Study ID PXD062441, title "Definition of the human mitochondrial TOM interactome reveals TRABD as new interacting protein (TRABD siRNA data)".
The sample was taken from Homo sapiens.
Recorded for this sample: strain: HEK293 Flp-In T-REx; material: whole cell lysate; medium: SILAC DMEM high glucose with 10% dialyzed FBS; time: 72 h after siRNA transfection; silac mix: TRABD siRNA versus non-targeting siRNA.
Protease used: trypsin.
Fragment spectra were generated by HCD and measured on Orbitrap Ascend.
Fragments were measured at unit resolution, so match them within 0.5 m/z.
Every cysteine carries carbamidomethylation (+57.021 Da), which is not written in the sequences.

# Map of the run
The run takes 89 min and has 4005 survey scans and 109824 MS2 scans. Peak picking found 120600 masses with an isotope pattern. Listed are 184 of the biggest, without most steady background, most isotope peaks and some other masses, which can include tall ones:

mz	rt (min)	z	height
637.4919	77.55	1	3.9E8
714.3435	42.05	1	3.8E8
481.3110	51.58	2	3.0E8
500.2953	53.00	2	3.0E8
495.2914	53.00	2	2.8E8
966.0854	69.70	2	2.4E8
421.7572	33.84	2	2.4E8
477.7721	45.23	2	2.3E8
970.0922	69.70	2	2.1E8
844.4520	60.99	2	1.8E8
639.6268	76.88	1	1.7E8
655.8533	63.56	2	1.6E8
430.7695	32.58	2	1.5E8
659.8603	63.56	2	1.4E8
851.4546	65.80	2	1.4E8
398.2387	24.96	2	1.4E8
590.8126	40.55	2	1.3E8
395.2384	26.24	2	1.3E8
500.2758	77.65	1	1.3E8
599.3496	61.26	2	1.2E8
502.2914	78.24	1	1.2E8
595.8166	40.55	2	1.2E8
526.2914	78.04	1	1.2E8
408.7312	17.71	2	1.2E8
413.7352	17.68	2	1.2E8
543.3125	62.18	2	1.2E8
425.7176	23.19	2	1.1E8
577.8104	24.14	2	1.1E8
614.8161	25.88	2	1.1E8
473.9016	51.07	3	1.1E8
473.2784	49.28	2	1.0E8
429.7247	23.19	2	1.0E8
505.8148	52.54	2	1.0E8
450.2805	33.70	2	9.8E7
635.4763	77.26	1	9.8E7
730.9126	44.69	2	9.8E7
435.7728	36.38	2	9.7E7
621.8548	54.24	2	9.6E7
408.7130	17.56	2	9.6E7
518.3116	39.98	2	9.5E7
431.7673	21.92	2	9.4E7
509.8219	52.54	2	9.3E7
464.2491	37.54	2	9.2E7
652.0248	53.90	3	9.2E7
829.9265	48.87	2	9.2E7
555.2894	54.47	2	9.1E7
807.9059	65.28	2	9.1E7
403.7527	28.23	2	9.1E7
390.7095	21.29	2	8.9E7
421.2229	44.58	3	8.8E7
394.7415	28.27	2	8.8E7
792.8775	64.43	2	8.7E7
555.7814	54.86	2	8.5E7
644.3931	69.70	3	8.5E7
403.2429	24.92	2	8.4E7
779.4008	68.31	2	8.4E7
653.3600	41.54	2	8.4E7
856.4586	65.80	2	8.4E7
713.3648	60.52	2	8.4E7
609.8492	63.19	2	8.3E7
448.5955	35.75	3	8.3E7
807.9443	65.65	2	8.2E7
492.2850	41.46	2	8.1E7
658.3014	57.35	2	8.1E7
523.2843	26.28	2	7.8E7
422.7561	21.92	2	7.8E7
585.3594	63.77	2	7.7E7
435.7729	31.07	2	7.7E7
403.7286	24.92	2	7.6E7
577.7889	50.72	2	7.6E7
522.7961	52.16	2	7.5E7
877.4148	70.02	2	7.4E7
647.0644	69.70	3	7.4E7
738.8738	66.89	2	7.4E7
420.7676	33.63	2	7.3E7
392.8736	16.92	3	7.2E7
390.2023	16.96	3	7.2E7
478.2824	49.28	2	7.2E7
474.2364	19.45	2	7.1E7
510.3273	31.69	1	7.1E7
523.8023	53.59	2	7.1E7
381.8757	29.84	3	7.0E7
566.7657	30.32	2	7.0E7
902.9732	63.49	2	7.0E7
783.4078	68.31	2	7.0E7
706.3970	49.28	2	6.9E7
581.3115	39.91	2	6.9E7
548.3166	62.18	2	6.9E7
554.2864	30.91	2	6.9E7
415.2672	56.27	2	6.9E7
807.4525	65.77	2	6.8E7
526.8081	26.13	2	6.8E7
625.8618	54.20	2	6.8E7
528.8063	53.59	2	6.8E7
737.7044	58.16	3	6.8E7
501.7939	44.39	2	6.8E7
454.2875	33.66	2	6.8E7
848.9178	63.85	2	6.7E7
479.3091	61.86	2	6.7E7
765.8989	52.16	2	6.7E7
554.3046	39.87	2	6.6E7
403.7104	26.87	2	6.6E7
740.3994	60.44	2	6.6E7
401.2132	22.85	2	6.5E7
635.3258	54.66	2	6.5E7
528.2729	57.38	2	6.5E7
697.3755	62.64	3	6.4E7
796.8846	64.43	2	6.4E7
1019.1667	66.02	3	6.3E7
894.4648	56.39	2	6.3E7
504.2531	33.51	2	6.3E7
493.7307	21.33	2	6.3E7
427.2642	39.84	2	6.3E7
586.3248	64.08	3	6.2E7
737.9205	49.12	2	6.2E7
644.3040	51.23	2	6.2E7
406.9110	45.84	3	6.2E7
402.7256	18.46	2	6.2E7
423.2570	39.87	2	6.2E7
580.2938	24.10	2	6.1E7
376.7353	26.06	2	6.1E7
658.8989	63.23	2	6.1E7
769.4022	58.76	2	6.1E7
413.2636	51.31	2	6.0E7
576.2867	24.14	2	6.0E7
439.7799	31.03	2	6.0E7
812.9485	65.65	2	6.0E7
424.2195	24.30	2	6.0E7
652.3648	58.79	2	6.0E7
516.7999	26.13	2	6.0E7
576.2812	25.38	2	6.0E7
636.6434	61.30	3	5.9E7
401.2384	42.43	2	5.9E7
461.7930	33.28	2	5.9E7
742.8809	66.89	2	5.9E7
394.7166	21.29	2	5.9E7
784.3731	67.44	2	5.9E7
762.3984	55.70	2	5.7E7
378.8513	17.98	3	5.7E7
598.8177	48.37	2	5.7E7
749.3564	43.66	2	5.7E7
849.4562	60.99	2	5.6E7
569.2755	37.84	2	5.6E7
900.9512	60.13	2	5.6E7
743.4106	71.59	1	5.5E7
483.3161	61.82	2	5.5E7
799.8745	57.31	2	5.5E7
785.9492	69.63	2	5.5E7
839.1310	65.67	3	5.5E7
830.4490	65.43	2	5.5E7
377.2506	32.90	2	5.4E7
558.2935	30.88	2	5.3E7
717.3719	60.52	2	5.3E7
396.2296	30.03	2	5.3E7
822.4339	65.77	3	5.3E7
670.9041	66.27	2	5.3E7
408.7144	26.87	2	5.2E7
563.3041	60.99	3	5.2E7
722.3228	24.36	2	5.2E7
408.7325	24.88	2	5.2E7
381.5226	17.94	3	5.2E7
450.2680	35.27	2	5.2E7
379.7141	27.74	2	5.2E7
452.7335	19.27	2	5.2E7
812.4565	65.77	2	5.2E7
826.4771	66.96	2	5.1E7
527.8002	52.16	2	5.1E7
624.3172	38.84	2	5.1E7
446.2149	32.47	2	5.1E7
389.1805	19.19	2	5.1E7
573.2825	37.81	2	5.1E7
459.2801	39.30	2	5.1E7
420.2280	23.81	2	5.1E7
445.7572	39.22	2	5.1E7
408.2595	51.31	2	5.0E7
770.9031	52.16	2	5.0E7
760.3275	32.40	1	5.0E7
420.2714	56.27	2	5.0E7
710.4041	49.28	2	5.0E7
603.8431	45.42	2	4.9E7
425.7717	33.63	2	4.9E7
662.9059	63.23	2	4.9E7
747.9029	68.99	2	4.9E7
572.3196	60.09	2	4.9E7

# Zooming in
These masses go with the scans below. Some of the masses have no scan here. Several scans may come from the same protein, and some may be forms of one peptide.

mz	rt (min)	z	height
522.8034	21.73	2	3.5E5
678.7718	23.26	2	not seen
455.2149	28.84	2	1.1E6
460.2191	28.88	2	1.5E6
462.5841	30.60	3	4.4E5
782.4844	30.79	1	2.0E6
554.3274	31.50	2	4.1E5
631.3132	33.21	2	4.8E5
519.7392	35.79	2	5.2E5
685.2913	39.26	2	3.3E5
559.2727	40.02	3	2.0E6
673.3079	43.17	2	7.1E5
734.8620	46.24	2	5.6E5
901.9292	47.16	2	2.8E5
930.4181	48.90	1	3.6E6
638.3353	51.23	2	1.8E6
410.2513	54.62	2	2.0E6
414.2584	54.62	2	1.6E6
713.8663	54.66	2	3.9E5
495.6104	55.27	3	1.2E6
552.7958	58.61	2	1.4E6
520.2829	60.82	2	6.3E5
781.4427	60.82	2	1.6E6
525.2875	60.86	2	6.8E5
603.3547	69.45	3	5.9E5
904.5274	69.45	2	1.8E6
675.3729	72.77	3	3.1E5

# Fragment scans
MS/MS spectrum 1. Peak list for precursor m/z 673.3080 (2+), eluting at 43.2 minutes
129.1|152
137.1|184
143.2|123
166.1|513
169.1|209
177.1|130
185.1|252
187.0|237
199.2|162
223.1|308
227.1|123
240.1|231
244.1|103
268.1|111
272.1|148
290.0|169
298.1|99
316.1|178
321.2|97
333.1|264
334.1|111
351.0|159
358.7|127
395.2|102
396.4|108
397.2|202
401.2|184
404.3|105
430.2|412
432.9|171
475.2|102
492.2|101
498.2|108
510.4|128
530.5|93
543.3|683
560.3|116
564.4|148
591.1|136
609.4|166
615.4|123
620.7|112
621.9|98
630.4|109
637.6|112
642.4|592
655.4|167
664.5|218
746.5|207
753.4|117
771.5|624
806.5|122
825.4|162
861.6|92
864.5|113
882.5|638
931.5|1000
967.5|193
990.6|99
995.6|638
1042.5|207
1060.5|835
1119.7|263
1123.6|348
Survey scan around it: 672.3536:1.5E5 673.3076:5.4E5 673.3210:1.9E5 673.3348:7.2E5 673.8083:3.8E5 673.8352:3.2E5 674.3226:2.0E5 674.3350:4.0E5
Putative peptide: EGVECEVINMR(+10.01)
Estimated confidence: 0.99
Fragment matches:
ion	m/z
b2-18	169.1
y1	185.1
b2	187.0
b3-18	268.1
y2-18	298.1
y2	316.1
b4-18	397.2
y3	430.2
y4	543.3
y5	642.4
p-18^2+	664.5
y6-18	753.4
y6	771.5
y7	931.5
y8-18	1042.5
y8	1060.5

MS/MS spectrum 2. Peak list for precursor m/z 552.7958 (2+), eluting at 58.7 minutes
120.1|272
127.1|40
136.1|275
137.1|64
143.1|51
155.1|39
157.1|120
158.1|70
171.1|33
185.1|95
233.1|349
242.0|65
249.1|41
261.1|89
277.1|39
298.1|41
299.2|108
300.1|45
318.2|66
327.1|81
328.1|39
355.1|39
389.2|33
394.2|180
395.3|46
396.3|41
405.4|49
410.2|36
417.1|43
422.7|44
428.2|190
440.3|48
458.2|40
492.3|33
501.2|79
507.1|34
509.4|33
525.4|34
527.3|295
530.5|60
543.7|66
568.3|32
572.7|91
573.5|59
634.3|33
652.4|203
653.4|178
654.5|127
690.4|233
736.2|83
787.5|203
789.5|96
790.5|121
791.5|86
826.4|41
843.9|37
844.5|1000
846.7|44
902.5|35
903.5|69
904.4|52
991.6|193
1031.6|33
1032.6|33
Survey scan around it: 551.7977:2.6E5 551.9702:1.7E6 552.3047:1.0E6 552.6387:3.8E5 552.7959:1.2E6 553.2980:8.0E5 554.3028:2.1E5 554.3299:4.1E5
Putative peptide: LFGPYVWGR(+10.01)
Estimated confidence: 0.99
Fragment matches:
ion	m/z
F immonium	120.1
Y immonium	136.1
y1	185.1
a2	233.1
b2	261.1
b3	318.2
y6^2+	394.2
y3-18	410.2
y3	428.2
y4-18	509.4
y4	527.3
y5	690.4
y6	787.5
y7	844.5
b8-18	902.5
y8	991.6

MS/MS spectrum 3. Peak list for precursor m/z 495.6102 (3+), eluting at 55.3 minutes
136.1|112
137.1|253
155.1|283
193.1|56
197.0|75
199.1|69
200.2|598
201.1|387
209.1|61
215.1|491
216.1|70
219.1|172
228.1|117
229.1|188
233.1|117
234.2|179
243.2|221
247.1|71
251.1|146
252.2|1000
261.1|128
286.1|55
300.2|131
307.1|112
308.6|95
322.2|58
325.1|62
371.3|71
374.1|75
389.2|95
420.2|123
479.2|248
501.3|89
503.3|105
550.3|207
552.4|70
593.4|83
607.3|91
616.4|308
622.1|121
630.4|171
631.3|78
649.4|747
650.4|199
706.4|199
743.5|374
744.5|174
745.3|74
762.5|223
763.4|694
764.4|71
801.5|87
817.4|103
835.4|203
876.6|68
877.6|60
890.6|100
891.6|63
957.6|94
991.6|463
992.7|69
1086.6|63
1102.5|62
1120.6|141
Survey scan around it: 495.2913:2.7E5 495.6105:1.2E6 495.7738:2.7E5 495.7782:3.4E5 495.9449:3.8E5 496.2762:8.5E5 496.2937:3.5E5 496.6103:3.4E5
Putative peptide: LEGVEGVAHIIDPK(+8.01)
Estimated confidence: 0.99
Fragment matches:
ion	m/z
y1-18	137.1
y1	155.1
b4^2+	200.2
a2	215.1
y2-18	234.2
b2	243.2
y2	252.2
b3	300.2
a4	371.3
y9^2+	479.2
b10^2+	503.3
y5 or y11^2+	593.4
y12^2+	622.1
y7	801.5
y9	957.6
y10	1086.6

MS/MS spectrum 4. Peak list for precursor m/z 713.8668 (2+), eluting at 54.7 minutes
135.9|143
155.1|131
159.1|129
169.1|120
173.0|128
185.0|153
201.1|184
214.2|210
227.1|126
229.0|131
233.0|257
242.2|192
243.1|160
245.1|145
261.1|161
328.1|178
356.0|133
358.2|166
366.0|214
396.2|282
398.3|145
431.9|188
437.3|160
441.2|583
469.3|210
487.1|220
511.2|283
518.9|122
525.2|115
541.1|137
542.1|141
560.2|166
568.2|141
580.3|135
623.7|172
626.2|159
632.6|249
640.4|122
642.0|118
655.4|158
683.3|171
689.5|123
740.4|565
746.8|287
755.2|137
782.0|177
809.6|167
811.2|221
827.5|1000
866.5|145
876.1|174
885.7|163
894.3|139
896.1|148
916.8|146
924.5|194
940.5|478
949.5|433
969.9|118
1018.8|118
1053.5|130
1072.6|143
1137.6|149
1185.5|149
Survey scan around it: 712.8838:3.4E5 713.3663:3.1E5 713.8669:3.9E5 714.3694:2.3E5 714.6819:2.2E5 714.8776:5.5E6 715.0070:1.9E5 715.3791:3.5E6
Putative peptide: EPFLLSGGDDGALK(+8.01)
Estimated confidence: 0.99
Fragment matches:
ion	m/z
y1	155.1
b2	227.1
y4	396.2
b4-18	469.3
b4	487.1
y5	511.2
y6	626.2
y7	683.3
y8	740.4
y9	827.5
y10	940.5
y11	1053.5

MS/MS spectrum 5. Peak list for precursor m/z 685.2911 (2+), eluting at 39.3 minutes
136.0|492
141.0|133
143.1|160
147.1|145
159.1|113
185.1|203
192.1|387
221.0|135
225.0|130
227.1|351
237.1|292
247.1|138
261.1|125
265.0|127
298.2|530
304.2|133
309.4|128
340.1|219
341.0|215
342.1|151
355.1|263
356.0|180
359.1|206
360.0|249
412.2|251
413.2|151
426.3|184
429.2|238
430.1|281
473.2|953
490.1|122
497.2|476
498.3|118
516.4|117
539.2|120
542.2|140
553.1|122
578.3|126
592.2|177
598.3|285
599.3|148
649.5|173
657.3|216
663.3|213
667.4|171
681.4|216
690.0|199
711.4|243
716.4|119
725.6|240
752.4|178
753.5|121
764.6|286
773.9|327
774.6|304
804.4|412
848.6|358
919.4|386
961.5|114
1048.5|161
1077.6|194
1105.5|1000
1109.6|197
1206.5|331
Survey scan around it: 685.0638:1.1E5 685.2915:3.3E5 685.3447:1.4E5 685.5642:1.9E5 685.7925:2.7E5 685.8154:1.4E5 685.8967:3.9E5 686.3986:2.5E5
Putative peptide: YTGEDFDEDLR(+10.01)
Estimated confidence: 0.99
Fragment matches:
ion	m/z
y1	185.1
a2	237.1
b2-18	247.1
b2	265.0
y2	298.2
b3-18	304.2
y3	413.2
y4	542.2
y5	657.3
y6	804.4
y7	919.4
y8	1048.5
y9	1105.5
y10	1206.5

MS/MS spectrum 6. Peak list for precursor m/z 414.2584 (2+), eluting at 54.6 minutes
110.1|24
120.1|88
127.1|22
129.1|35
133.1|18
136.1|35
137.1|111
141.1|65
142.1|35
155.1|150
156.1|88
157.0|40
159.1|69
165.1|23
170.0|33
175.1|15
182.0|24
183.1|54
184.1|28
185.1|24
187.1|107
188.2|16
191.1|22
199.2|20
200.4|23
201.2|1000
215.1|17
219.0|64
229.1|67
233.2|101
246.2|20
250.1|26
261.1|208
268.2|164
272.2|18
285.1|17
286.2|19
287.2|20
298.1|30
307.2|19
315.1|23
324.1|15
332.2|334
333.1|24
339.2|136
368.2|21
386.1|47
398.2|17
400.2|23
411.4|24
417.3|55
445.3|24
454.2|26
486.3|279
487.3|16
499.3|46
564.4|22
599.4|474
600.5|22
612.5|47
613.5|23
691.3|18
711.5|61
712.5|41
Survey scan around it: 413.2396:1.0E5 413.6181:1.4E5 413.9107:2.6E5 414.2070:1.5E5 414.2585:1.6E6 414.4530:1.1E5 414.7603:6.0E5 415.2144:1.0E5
Putative peptide: DIIFAIK(+8.01)
Estimated confidence: 0.98
Fragment matches:
ion	m/z
F immonium	120.1
y1-18	137.1
y1	155.1
a2	201.2
b2	229.1
y2	268.2
y3	339.2
y4	486.3
y4 13C	487.3
y5	599.4
y5 13C	600.5

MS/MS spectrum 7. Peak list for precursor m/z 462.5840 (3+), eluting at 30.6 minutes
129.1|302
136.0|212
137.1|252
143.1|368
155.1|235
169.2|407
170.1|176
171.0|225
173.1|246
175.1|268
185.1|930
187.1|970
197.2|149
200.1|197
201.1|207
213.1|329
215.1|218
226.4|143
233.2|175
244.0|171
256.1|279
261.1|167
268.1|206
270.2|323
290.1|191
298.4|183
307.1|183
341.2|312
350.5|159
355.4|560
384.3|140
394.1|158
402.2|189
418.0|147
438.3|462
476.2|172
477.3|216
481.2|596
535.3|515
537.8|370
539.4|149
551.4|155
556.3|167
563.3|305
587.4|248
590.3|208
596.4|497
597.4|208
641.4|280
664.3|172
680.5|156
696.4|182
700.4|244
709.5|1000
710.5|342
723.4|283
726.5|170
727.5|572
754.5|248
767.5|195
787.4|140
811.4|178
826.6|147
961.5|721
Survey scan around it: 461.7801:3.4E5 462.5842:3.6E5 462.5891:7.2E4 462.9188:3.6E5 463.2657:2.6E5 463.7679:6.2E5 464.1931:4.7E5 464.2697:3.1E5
Putative peptide: VIVLSSSHSYQR(+10.01)
Estimated confidence: 0.99
Fragment matches:
ion	m/z
Y immonium	136.0
y1	185.1
b2	213.1
y6^2+	394.1
y3	476.2
y8^2+	481.2
y4	563.3
y10^2+	587.4
y5	700.4
y6	787.4
y8	961.5

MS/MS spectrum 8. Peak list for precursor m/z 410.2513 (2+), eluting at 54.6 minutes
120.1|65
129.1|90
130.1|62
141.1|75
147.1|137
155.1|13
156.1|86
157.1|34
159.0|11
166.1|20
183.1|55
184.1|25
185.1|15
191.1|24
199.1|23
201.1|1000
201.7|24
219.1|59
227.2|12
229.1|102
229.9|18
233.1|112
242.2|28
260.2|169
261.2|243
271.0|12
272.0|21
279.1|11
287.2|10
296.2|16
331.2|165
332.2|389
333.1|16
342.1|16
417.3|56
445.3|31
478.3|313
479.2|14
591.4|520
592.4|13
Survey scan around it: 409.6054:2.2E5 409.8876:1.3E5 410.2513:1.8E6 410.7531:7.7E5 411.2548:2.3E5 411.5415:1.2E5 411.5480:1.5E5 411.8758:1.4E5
Compared with scan 6, the neutral mass is about 8.01 Da lighter. Shared peaks include scan 6's b2. Moved by the same mass: scan 6's y1 to 147.1, y2 to 260.2, y3 to 331.2, y4 to 478.3, y5 to 591.4.
Putative peptide: DIIFAIK
Estimated confidence: 0.95
Fragment matches:
ion	m/z
F immonium	120.1
y1-18	129.1
y1	147.1
a2	201.1
b2	229.1
y2-18	242.2
y2	260.2
y3	331.2
y4	478.3
y4 13C	479.2
y5	591.4
y5 13C	592.4

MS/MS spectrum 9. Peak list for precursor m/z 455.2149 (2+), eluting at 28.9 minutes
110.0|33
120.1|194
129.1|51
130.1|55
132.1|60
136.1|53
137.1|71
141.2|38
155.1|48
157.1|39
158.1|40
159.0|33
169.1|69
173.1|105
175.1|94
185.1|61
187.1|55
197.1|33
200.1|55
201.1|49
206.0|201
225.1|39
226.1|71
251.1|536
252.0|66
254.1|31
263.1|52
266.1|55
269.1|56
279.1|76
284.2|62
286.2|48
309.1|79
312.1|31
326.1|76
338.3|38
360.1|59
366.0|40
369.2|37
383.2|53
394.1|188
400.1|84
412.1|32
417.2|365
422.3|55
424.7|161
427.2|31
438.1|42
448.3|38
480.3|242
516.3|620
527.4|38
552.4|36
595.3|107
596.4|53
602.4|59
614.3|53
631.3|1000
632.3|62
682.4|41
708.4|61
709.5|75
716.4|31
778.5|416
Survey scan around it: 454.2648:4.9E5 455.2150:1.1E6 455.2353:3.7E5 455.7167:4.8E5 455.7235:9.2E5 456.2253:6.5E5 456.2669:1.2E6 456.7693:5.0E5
Putative peptide: MFDVGGQR
Estimated confidence: 0.99
Fragment matches:
ion	m/z
F immonium	120.1
y1-18	157.1
y1	175.1
a2	251.1
b2	279.1
y2-17	286.2
y3	360.1
b3	394.1
y4	417.2
y5	516.3
y6	631.3
y6 13C	632.3
y7	778.5

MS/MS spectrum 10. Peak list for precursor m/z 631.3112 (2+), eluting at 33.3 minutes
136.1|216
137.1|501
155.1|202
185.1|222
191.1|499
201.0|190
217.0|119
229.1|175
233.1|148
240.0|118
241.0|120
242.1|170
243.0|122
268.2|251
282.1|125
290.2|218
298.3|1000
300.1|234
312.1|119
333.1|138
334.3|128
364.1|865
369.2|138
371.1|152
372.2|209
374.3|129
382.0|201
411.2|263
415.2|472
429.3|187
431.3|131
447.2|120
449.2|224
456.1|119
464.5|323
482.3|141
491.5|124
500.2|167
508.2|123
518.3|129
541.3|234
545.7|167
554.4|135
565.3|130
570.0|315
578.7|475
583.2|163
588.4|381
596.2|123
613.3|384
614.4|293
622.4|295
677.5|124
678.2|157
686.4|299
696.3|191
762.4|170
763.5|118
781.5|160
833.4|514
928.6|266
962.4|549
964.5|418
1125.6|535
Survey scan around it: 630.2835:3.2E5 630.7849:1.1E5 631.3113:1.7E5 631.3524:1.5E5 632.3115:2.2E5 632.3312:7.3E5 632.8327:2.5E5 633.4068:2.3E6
Putative peptide: K(+8.01)YEFGESDLR(+10.01)
Estimated confidence: 0.99
Fragment matches:
ion	m/z
Y immonium	136.1
y1	185.1
y2	298.3
b2	300.1
b3-18	411.2
b3	429.3
y4	500.2
p-18^2+	622.4
y6	686.4
b6	762.4
y7	833.4
y8	962.4
b8	964.5
y9	1125.6

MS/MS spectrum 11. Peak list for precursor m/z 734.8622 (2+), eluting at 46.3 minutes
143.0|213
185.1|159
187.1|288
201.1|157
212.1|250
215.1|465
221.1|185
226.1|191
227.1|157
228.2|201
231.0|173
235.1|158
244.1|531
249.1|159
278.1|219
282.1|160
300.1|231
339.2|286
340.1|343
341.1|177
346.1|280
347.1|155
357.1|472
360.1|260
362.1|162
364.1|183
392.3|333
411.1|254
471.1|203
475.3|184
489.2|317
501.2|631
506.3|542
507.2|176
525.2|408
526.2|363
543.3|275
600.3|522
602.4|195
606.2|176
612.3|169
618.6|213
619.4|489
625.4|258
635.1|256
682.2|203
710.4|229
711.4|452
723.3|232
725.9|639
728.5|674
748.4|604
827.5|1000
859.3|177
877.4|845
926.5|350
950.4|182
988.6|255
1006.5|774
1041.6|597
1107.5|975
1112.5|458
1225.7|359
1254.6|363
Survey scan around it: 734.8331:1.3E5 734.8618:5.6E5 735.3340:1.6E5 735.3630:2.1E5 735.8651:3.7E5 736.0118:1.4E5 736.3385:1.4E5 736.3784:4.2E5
Putative peptide: QDLADVVQVCEGK(+8.01)
Estimated confidence: 0.99
Fragment matches:
ion	m/z
y2	212.1
b2-18	226.1
b2	244.1
b3-18	339.2
b3	357.1
y4	501.2
b5-18	525.2
b5	543.3
y5	600.3
b6-17	625.4
y6-18	710.4
b7-18	723.3
p-18^2+	725.9
y6	728.5
y7	827.5
y8	926.5
b9-18	950.4
y9	1041.6
y10	1112.5
y11	1225.7

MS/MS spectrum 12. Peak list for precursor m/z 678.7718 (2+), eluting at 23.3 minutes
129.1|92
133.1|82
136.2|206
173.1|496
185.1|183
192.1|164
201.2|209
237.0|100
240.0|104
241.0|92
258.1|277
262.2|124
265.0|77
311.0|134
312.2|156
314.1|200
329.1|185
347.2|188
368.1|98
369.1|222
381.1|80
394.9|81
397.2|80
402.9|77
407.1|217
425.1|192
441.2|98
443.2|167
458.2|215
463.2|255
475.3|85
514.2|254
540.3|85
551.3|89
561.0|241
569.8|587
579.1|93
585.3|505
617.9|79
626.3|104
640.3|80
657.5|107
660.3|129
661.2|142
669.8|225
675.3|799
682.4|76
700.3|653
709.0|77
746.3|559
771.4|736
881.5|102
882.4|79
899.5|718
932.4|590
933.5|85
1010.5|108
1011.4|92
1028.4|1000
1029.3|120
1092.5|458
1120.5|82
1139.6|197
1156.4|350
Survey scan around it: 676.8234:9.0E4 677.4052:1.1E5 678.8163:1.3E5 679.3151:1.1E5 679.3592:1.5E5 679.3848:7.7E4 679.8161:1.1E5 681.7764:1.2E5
Putative peptide: YTCGEAPDYDR(+10.01)
Estimated confidence: 0.99
Fragment matches:
ion	m/z
y1	185.1
b2	265.0
a3	397.2
b3-18	407.1
b3	425.1
y3	463.2
p-18^2+	669.8
y5	675.3
b6	682.4
y6	746.3
y8	932.4
y8 13C	933.5
y9	1092.5

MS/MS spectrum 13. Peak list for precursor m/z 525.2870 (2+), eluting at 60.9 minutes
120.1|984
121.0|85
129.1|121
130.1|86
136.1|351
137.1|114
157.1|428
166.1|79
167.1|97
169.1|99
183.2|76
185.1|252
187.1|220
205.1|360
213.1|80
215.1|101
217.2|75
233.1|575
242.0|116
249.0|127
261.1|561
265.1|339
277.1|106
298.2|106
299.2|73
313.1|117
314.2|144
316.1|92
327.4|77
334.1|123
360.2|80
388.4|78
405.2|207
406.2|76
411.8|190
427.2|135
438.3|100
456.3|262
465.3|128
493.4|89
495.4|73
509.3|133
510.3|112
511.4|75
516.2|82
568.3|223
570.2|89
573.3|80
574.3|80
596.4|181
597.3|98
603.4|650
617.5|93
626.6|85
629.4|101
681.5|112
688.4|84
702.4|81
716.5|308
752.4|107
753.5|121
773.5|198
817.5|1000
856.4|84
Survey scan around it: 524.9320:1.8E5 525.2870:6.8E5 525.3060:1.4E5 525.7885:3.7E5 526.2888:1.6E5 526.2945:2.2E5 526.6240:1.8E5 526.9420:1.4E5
Putative peptide: TMTLFSALR(+10.01)
Estimated confidence: 0.99
Fragment matches:
ion	m/z
F immonium	120.1
y1-18	167.1
y1	185.1
a2	205.1
b2-18	215.1
b2	233.1
y2	298.2
b3-18	316.1
b3	334.1
y4-18	438.3
y4	456.3
p-18^2+	516.2
y5	603.4
y6	716.5
b7	752.4
y7	817.5

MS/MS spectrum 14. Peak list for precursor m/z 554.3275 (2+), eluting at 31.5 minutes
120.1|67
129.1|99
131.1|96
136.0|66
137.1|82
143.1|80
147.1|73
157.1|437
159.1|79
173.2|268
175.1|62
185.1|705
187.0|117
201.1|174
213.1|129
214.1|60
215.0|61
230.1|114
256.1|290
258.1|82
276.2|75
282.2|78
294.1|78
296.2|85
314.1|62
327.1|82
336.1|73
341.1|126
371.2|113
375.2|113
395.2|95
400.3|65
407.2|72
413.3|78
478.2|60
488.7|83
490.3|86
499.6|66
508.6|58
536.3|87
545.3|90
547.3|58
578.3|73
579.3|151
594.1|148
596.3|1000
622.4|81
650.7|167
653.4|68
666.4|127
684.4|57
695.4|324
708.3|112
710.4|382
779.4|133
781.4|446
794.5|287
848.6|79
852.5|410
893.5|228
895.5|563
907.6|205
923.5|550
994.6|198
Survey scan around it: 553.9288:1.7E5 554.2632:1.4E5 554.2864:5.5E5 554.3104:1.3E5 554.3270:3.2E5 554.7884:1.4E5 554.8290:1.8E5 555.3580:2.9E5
Putative peptide: IVTVVPQDTK(+8.01)
Estimated confidence: 0.99
Fragment matches:
ion	m/z
y1-18	137.1
a2	185.1
b2	213.1
y2	256.1
b3-18	296.2
b3	314.1
y3	371.2
b4-18	395.2
b4	413.3
p-18^2+	545.3
y5-18	578.3
y5-17	579.3
y5	596.3
y6	695.4
y7	794.5
b8	852.5
y8	895.5
y9	994.6

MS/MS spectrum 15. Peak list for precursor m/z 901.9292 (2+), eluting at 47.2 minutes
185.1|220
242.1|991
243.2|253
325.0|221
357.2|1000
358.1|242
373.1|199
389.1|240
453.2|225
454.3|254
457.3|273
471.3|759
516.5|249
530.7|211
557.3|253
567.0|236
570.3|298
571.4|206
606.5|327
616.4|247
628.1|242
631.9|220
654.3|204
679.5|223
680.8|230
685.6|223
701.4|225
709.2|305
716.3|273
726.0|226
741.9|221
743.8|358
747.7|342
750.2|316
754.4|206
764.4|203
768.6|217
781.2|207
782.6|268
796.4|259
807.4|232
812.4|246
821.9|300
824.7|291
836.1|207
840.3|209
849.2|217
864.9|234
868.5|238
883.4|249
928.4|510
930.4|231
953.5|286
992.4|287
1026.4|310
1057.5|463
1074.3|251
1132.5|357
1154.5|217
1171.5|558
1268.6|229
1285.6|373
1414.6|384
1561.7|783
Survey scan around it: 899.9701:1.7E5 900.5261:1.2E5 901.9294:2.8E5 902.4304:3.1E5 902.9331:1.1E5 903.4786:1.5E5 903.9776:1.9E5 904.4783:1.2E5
Putative peptide: IQFENNEDQDVNPLK
Estimated confidence: 0.99
Fragment matches:
ion	m/z
b2	242.1
y3	357.2
y3 13C	358.1
b3	389.1
y4-18	453.2
y4-17	454.3
y4	471.3
y5	570.3
y7-17	796.4
y8	928.4
y9	1057.5
y10-17	1154.5
y10	1171.5
y11-17	1268.6
y11	1285.6
y12	1414.6
y13	1561.7

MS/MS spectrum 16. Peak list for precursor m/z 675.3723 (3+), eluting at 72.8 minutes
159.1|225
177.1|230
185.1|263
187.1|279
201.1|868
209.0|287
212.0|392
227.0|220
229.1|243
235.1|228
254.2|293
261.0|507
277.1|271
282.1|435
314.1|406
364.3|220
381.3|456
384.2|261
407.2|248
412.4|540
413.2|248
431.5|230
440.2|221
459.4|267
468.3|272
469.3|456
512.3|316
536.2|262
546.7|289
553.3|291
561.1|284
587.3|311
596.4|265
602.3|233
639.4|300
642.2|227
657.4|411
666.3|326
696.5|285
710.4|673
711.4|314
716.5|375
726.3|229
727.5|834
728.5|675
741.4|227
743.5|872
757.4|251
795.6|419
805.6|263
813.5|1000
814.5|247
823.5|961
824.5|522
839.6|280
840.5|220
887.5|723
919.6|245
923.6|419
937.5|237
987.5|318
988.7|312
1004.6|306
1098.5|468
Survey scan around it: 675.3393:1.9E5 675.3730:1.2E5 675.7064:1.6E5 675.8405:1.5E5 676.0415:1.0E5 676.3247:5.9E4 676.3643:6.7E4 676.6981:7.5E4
Putative peptide: FK(+8.01)LDLDFPNLPYLLDGK(+8.01)
Estimated confidence: 0.98
Fragment matches:
ion	m/z
y4	440.2
b4	512.3
y5	553.3
y6	716.5
y13^2+	757.4
y14-18^2+	805.6
y7	813.5
b7	887.5
b9	1098.5

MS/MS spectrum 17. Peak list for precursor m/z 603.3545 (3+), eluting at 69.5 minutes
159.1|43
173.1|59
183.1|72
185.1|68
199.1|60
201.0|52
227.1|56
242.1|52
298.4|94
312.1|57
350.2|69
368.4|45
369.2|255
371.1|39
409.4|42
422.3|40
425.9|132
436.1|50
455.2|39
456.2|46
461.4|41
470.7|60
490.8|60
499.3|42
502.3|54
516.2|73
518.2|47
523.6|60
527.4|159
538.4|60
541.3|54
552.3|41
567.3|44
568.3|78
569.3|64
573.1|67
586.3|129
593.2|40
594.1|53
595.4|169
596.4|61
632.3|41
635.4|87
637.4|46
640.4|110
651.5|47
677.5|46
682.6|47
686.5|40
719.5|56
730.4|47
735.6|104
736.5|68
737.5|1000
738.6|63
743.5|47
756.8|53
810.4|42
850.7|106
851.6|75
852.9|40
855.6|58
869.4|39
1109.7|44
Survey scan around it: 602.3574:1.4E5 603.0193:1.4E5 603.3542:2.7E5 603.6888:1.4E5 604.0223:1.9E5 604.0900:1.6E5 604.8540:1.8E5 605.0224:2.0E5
Putative peptide: LSLSNAISTALPLTQLR(+10.01)
Estimated confidence: 0.99
Fragment matches:
ion	m/z
a2	173.1
b2-18	183.1
y1	185.1
y2	298.4
y6^2+	369.2
y7^2+	425.9
y8^2+	461.4
y4	527.4
b6	586.3
y5	640.4
y6-18	719.5
y6	737.5
y6 13C	738.6
y7	850.7
y7 13C	851.6
y10	1109.7

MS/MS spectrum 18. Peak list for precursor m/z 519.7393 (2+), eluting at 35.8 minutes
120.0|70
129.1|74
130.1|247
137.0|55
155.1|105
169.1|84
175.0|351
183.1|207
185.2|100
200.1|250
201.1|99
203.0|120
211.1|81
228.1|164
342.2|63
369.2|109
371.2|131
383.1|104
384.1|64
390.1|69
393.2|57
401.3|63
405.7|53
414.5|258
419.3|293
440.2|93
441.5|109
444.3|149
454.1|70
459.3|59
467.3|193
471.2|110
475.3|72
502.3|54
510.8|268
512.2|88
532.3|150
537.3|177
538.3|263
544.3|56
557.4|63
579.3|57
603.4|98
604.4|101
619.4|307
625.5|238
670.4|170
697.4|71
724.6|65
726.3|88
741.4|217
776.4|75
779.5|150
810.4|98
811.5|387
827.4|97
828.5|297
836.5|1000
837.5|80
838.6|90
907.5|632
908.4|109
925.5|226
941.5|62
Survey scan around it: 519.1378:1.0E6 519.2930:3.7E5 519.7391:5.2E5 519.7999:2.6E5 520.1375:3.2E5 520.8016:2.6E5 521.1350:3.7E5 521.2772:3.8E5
Putative peptide: MAGCSLSFR(+10.01)
Estimated confidence: 0.99
Fragment matches:
ion	m/z
F immonium	120.0
a2	175.0
y1 or b2-18	185.2
y3-18	401.3
y3	419.3
p-18^2+	510.8
y4	532.3
y5	619.4
y6	779.5
y7	836.5
y7 13C	837.5
y8	907.5
y8 13C	908.4

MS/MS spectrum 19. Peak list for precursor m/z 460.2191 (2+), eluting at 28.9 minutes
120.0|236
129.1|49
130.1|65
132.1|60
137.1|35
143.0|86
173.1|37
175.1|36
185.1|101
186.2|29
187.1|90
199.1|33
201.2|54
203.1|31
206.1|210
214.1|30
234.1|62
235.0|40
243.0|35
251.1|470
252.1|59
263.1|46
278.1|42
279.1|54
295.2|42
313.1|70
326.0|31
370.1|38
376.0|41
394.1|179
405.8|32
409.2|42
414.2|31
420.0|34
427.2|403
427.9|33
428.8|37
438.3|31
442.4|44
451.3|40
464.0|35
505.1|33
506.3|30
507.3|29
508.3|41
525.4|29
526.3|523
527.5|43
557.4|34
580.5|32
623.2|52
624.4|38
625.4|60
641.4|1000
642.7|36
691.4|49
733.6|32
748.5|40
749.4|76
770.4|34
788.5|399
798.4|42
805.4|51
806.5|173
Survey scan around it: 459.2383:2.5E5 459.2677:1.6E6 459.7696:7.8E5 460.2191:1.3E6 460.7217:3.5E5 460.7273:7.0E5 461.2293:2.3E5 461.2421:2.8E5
Compared with scan 9, this peptide measures about 10.01 Da heavier. The peaks in common include scan 9's b2 and b3. Shifted by that mass: that scan's y1 to 185.1, y3 to 370.1, y4 to 427.2, y5 to 526.3, y6 to 641.4.
Putative peptide: MFDVGGQR(+10.01)
Estimated confidence: 0.99
Fragment matches:
ion	m/z
F immonium	120.0
y1	185.1
a2	251.1
b2	279.1
y2-18	295.2
y2	313.1
y3	370.1
b3	394.1
y4	427.2
y5	526.3
y5 13C	527.5
y6	641.4
y7-18	770.4
y7	788.5

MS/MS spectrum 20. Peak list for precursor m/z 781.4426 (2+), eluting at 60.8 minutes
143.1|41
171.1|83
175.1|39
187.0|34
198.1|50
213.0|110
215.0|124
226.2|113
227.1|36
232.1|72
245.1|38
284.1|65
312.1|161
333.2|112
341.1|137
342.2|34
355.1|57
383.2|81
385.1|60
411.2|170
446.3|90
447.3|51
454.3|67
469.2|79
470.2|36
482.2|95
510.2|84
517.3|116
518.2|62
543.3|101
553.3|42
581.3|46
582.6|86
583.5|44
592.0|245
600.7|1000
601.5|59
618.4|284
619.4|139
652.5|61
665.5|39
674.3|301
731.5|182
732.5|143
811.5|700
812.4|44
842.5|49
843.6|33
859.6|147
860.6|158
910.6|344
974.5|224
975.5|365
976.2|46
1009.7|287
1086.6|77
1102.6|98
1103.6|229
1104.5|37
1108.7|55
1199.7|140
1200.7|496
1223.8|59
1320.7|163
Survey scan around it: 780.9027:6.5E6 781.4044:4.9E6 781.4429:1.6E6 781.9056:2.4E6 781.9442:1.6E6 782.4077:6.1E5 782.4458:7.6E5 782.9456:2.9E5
Putative peptide: VAAPDVVVPTLDTVR(+10.01)
Estimated confidence: 0.99
Fragment matches:
ion	m/z
a2	143.1
b2	171.1
y2	284.1
y3	385.1
b5	454.3
y4-18	482.2
b6	553.3
b7	652.5
y7	811.5
y7 13C	812.4
y8	910.6
y9	1009.7
y10	1108.7
y11	1223.8
y12	1320.7

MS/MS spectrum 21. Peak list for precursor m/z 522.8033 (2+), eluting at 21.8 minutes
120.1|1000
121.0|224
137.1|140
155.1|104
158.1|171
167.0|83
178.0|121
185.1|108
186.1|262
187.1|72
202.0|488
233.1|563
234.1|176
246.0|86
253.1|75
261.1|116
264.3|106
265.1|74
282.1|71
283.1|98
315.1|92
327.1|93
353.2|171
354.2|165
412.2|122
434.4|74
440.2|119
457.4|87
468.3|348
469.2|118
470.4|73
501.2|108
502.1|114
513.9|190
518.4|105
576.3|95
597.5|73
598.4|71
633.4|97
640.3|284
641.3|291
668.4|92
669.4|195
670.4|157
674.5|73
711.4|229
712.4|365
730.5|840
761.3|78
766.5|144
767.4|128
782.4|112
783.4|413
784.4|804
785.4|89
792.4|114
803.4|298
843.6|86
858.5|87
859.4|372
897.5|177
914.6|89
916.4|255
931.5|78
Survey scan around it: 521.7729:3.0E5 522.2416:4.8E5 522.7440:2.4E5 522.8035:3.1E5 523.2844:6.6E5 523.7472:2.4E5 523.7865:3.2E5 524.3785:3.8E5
Putative peptide: SNLPDNLK(+8.01)K(+8.01)
Estimated confidence: 0.99
Fragment matches:
ion	m/z
y1-18	137.1
y1	155.1
b2-17	185.1
b2	202.0
b3	315.1
b4	412.2
p-18^2+	513.9
y4	518.4
y5	633.4
b6	641.3
y6	730.5
y7	843.6

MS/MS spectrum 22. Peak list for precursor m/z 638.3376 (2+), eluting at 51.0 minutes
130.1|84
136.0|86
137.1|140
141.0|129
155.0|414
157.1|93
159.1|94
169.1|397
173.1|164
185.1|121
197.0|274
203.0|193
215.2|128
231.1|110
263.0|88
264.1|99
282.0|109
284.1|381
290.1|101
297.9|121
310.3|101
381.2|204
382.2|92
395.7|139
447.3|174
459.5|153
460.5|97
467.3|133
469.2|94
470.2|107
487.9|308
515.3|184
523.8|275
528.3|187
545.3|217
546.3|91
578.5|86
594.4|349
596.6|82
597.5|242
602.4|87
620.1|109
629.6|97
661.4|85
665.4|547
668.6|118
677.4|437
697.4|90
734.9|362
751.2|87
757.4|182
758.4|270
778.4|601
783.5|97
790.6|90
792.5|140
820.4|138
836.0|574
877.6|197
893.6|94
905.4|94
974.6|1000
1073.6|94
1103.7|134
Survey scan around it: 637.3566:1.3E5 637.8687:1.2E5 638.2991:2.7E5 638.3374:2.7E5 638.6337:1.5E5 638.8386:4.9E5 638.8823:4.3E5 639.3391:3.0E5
Putative peptide: ATEPVIAFYEK(+8.01)
Estimated confidence: 0.99
Fragment matches:
ion	m/z
Y immonium	136.0
y1-18	137.1
y1 or b2-18	155.0
b2	173.1
y2 or b3-18	284.1
b4-18	381.2
y3	447.3
y8^2+	487.9
y4	594.4
p-18^2+	629.6
y5	665.4
y6	778.4
y7	877.6
y8	974.6
y9 or b10-18	1103.7

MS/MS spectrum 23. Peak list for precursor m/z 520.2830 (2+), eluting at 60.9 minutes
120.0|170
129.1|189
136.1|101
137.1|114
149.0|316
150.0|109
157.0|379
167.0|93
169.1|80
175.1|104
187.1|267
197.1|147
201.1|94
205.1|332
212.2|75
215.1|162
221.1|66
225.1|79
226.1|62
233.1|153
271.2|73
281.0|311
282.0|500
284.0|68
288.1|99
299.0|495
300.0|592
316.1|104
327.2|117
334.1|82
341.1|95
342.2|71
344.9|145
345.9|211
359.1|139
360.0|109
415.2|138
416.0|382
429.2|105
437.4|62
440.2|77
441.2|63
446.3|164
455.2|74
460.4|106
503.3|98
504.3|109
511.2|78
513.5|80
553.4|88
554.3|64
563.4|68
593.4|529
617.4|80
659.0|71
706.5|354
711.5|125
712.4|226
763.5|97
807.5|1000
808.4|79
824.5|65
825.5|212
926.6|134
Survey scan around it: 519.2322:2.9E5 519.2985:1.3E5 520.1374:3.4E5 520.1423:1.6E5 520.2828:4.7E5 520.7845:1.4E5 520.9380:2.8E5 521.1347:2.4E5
Compared with scan 13, the neutral mass is about 10.01 Da lighter. Shared peaks include scan 13's b2 and b3. Shifted by that mass: that scan's y1 to 175.1, y2 to 288.1, y4 to 446.3, y5 to 593.4, y6 to 706.5.
Putative peptide: TMTLFSALR
Estimated confidence: 0.99
Fragment matches:
ion	m/z
F immonium	120.0
y1	175.1
a2	205.1
b2-18	215.1
b2	233.1
y2-17	271.2
y2	288.1
b3-18	316.1
b3	334.1
y3	359.1
b4-18 or y4-17	429.2
y4	446.3
p-18^2+	511.2
y5	593.4
y6	706.5
y7	807.5
y7 13C	808.4

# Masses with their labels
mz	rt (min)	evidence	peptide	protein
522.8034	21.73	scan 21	SNLPDNLK(+8.01)K(+8.01)	DYNC1H1
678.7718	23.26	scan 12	YTCGEAPDYDR(+10.01)	GSTM3
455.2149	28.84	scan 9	MFDVGGQR	GNAS (or a close relative)
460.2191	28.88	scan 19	MFDVGGQR(+10.01)	GNAS (or a close relative)
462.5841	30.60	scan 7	VIVLSSSHSYQR(+10.01)	PSMG2
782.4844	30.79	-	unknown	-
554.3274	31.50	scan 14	IVTVVPQDTK(+8.01)	ELP1
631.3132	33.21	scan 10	K(+8.01)YEFGESDLR(+10.01)	DYNC1H1
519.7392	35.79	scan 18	MAGCSLSFR(+10.01)	SULT1A1 (or a close relative)
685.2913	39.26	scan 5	YTGEDFDEDLR(+10.01)	DYNC1H1
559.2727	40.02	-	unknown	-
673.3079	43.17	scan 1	EGVECEVINMR(+10.01)	PDHB
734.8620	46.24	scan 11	QDLADVVQVCEGK(+8.01)	DYNC1H1
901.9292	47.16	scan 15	IQFENNEDQDVNPLK	ELP1
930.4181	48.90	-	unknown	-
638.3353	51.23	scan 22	ATEPVIAFYEK(+8.01)	AK1
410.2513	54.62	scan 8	DIIFAIK	PDHB (or a close relative)
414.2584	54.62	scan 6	DIIFAIK(+8.01)	PDHB (or a close relative)
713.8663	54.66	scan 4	EPFLLSGGDDGALK(+8.01)	GRWD1
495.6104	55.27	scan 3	LEGVEGVAHIIDPK(+8.01)	DYNC1H1
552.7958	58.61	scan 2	LFGPYVWGR(+10.01)	RNPEP
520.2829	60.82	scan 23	TMTLFSALR	DYNC1H1
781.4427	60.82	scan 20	VAAPDVVVPTLDTVR(+10.01)	DYNC1H1
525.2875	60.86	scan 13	TMTLFSALR(+10.01)	DYNC1H1
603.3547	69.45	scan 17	LSLSNAISTALPLTQLR(+10.01)	DYNC1H1
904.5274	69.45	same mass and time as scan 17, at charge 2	LSLSNAISTALPLTQLR(+10.01)	DYNC1H1
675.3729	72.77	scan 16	FK(+8.01)LDLDFPNLPYLLDGK(+8.01)	GSTM3

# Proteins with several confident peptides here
- Scans 1, 6 and 8: 2 peptides of Pyruvate dehydrogenase E1 component subunit beta, mitochondrial (PDHB, P11177). These scans cover residues 259-269 and 348-354 of its 359 residues. 1 of the peptides could also come from a close relative.
- Scans 3, 5, 10, 11, 13, 17, 20, 21 and 23: 8 peptides of Cytoplasmic dynein 1 heavy chain 1 (DYNC1H1, Q14204). These scans cover residues 2026-2034, 2244-2257, 2562-2576, 2602-2610, 2967-2977, 4204-4213, 4429-4441 and 4575-4591 of its 4646 residues.
- Scans 12 and 16: 2 peptides of Glutathione S-transferase Mu 3 (GSTM3, P21266). These scans cover residues 37-47 and 55-71 of its 225 residues.
- Scans 14 and 15: 2 peptides of Elongator complex protein 1 (ELP1, O95163). These scans cover residues 488-502 and 697-706 of its 1332 residues.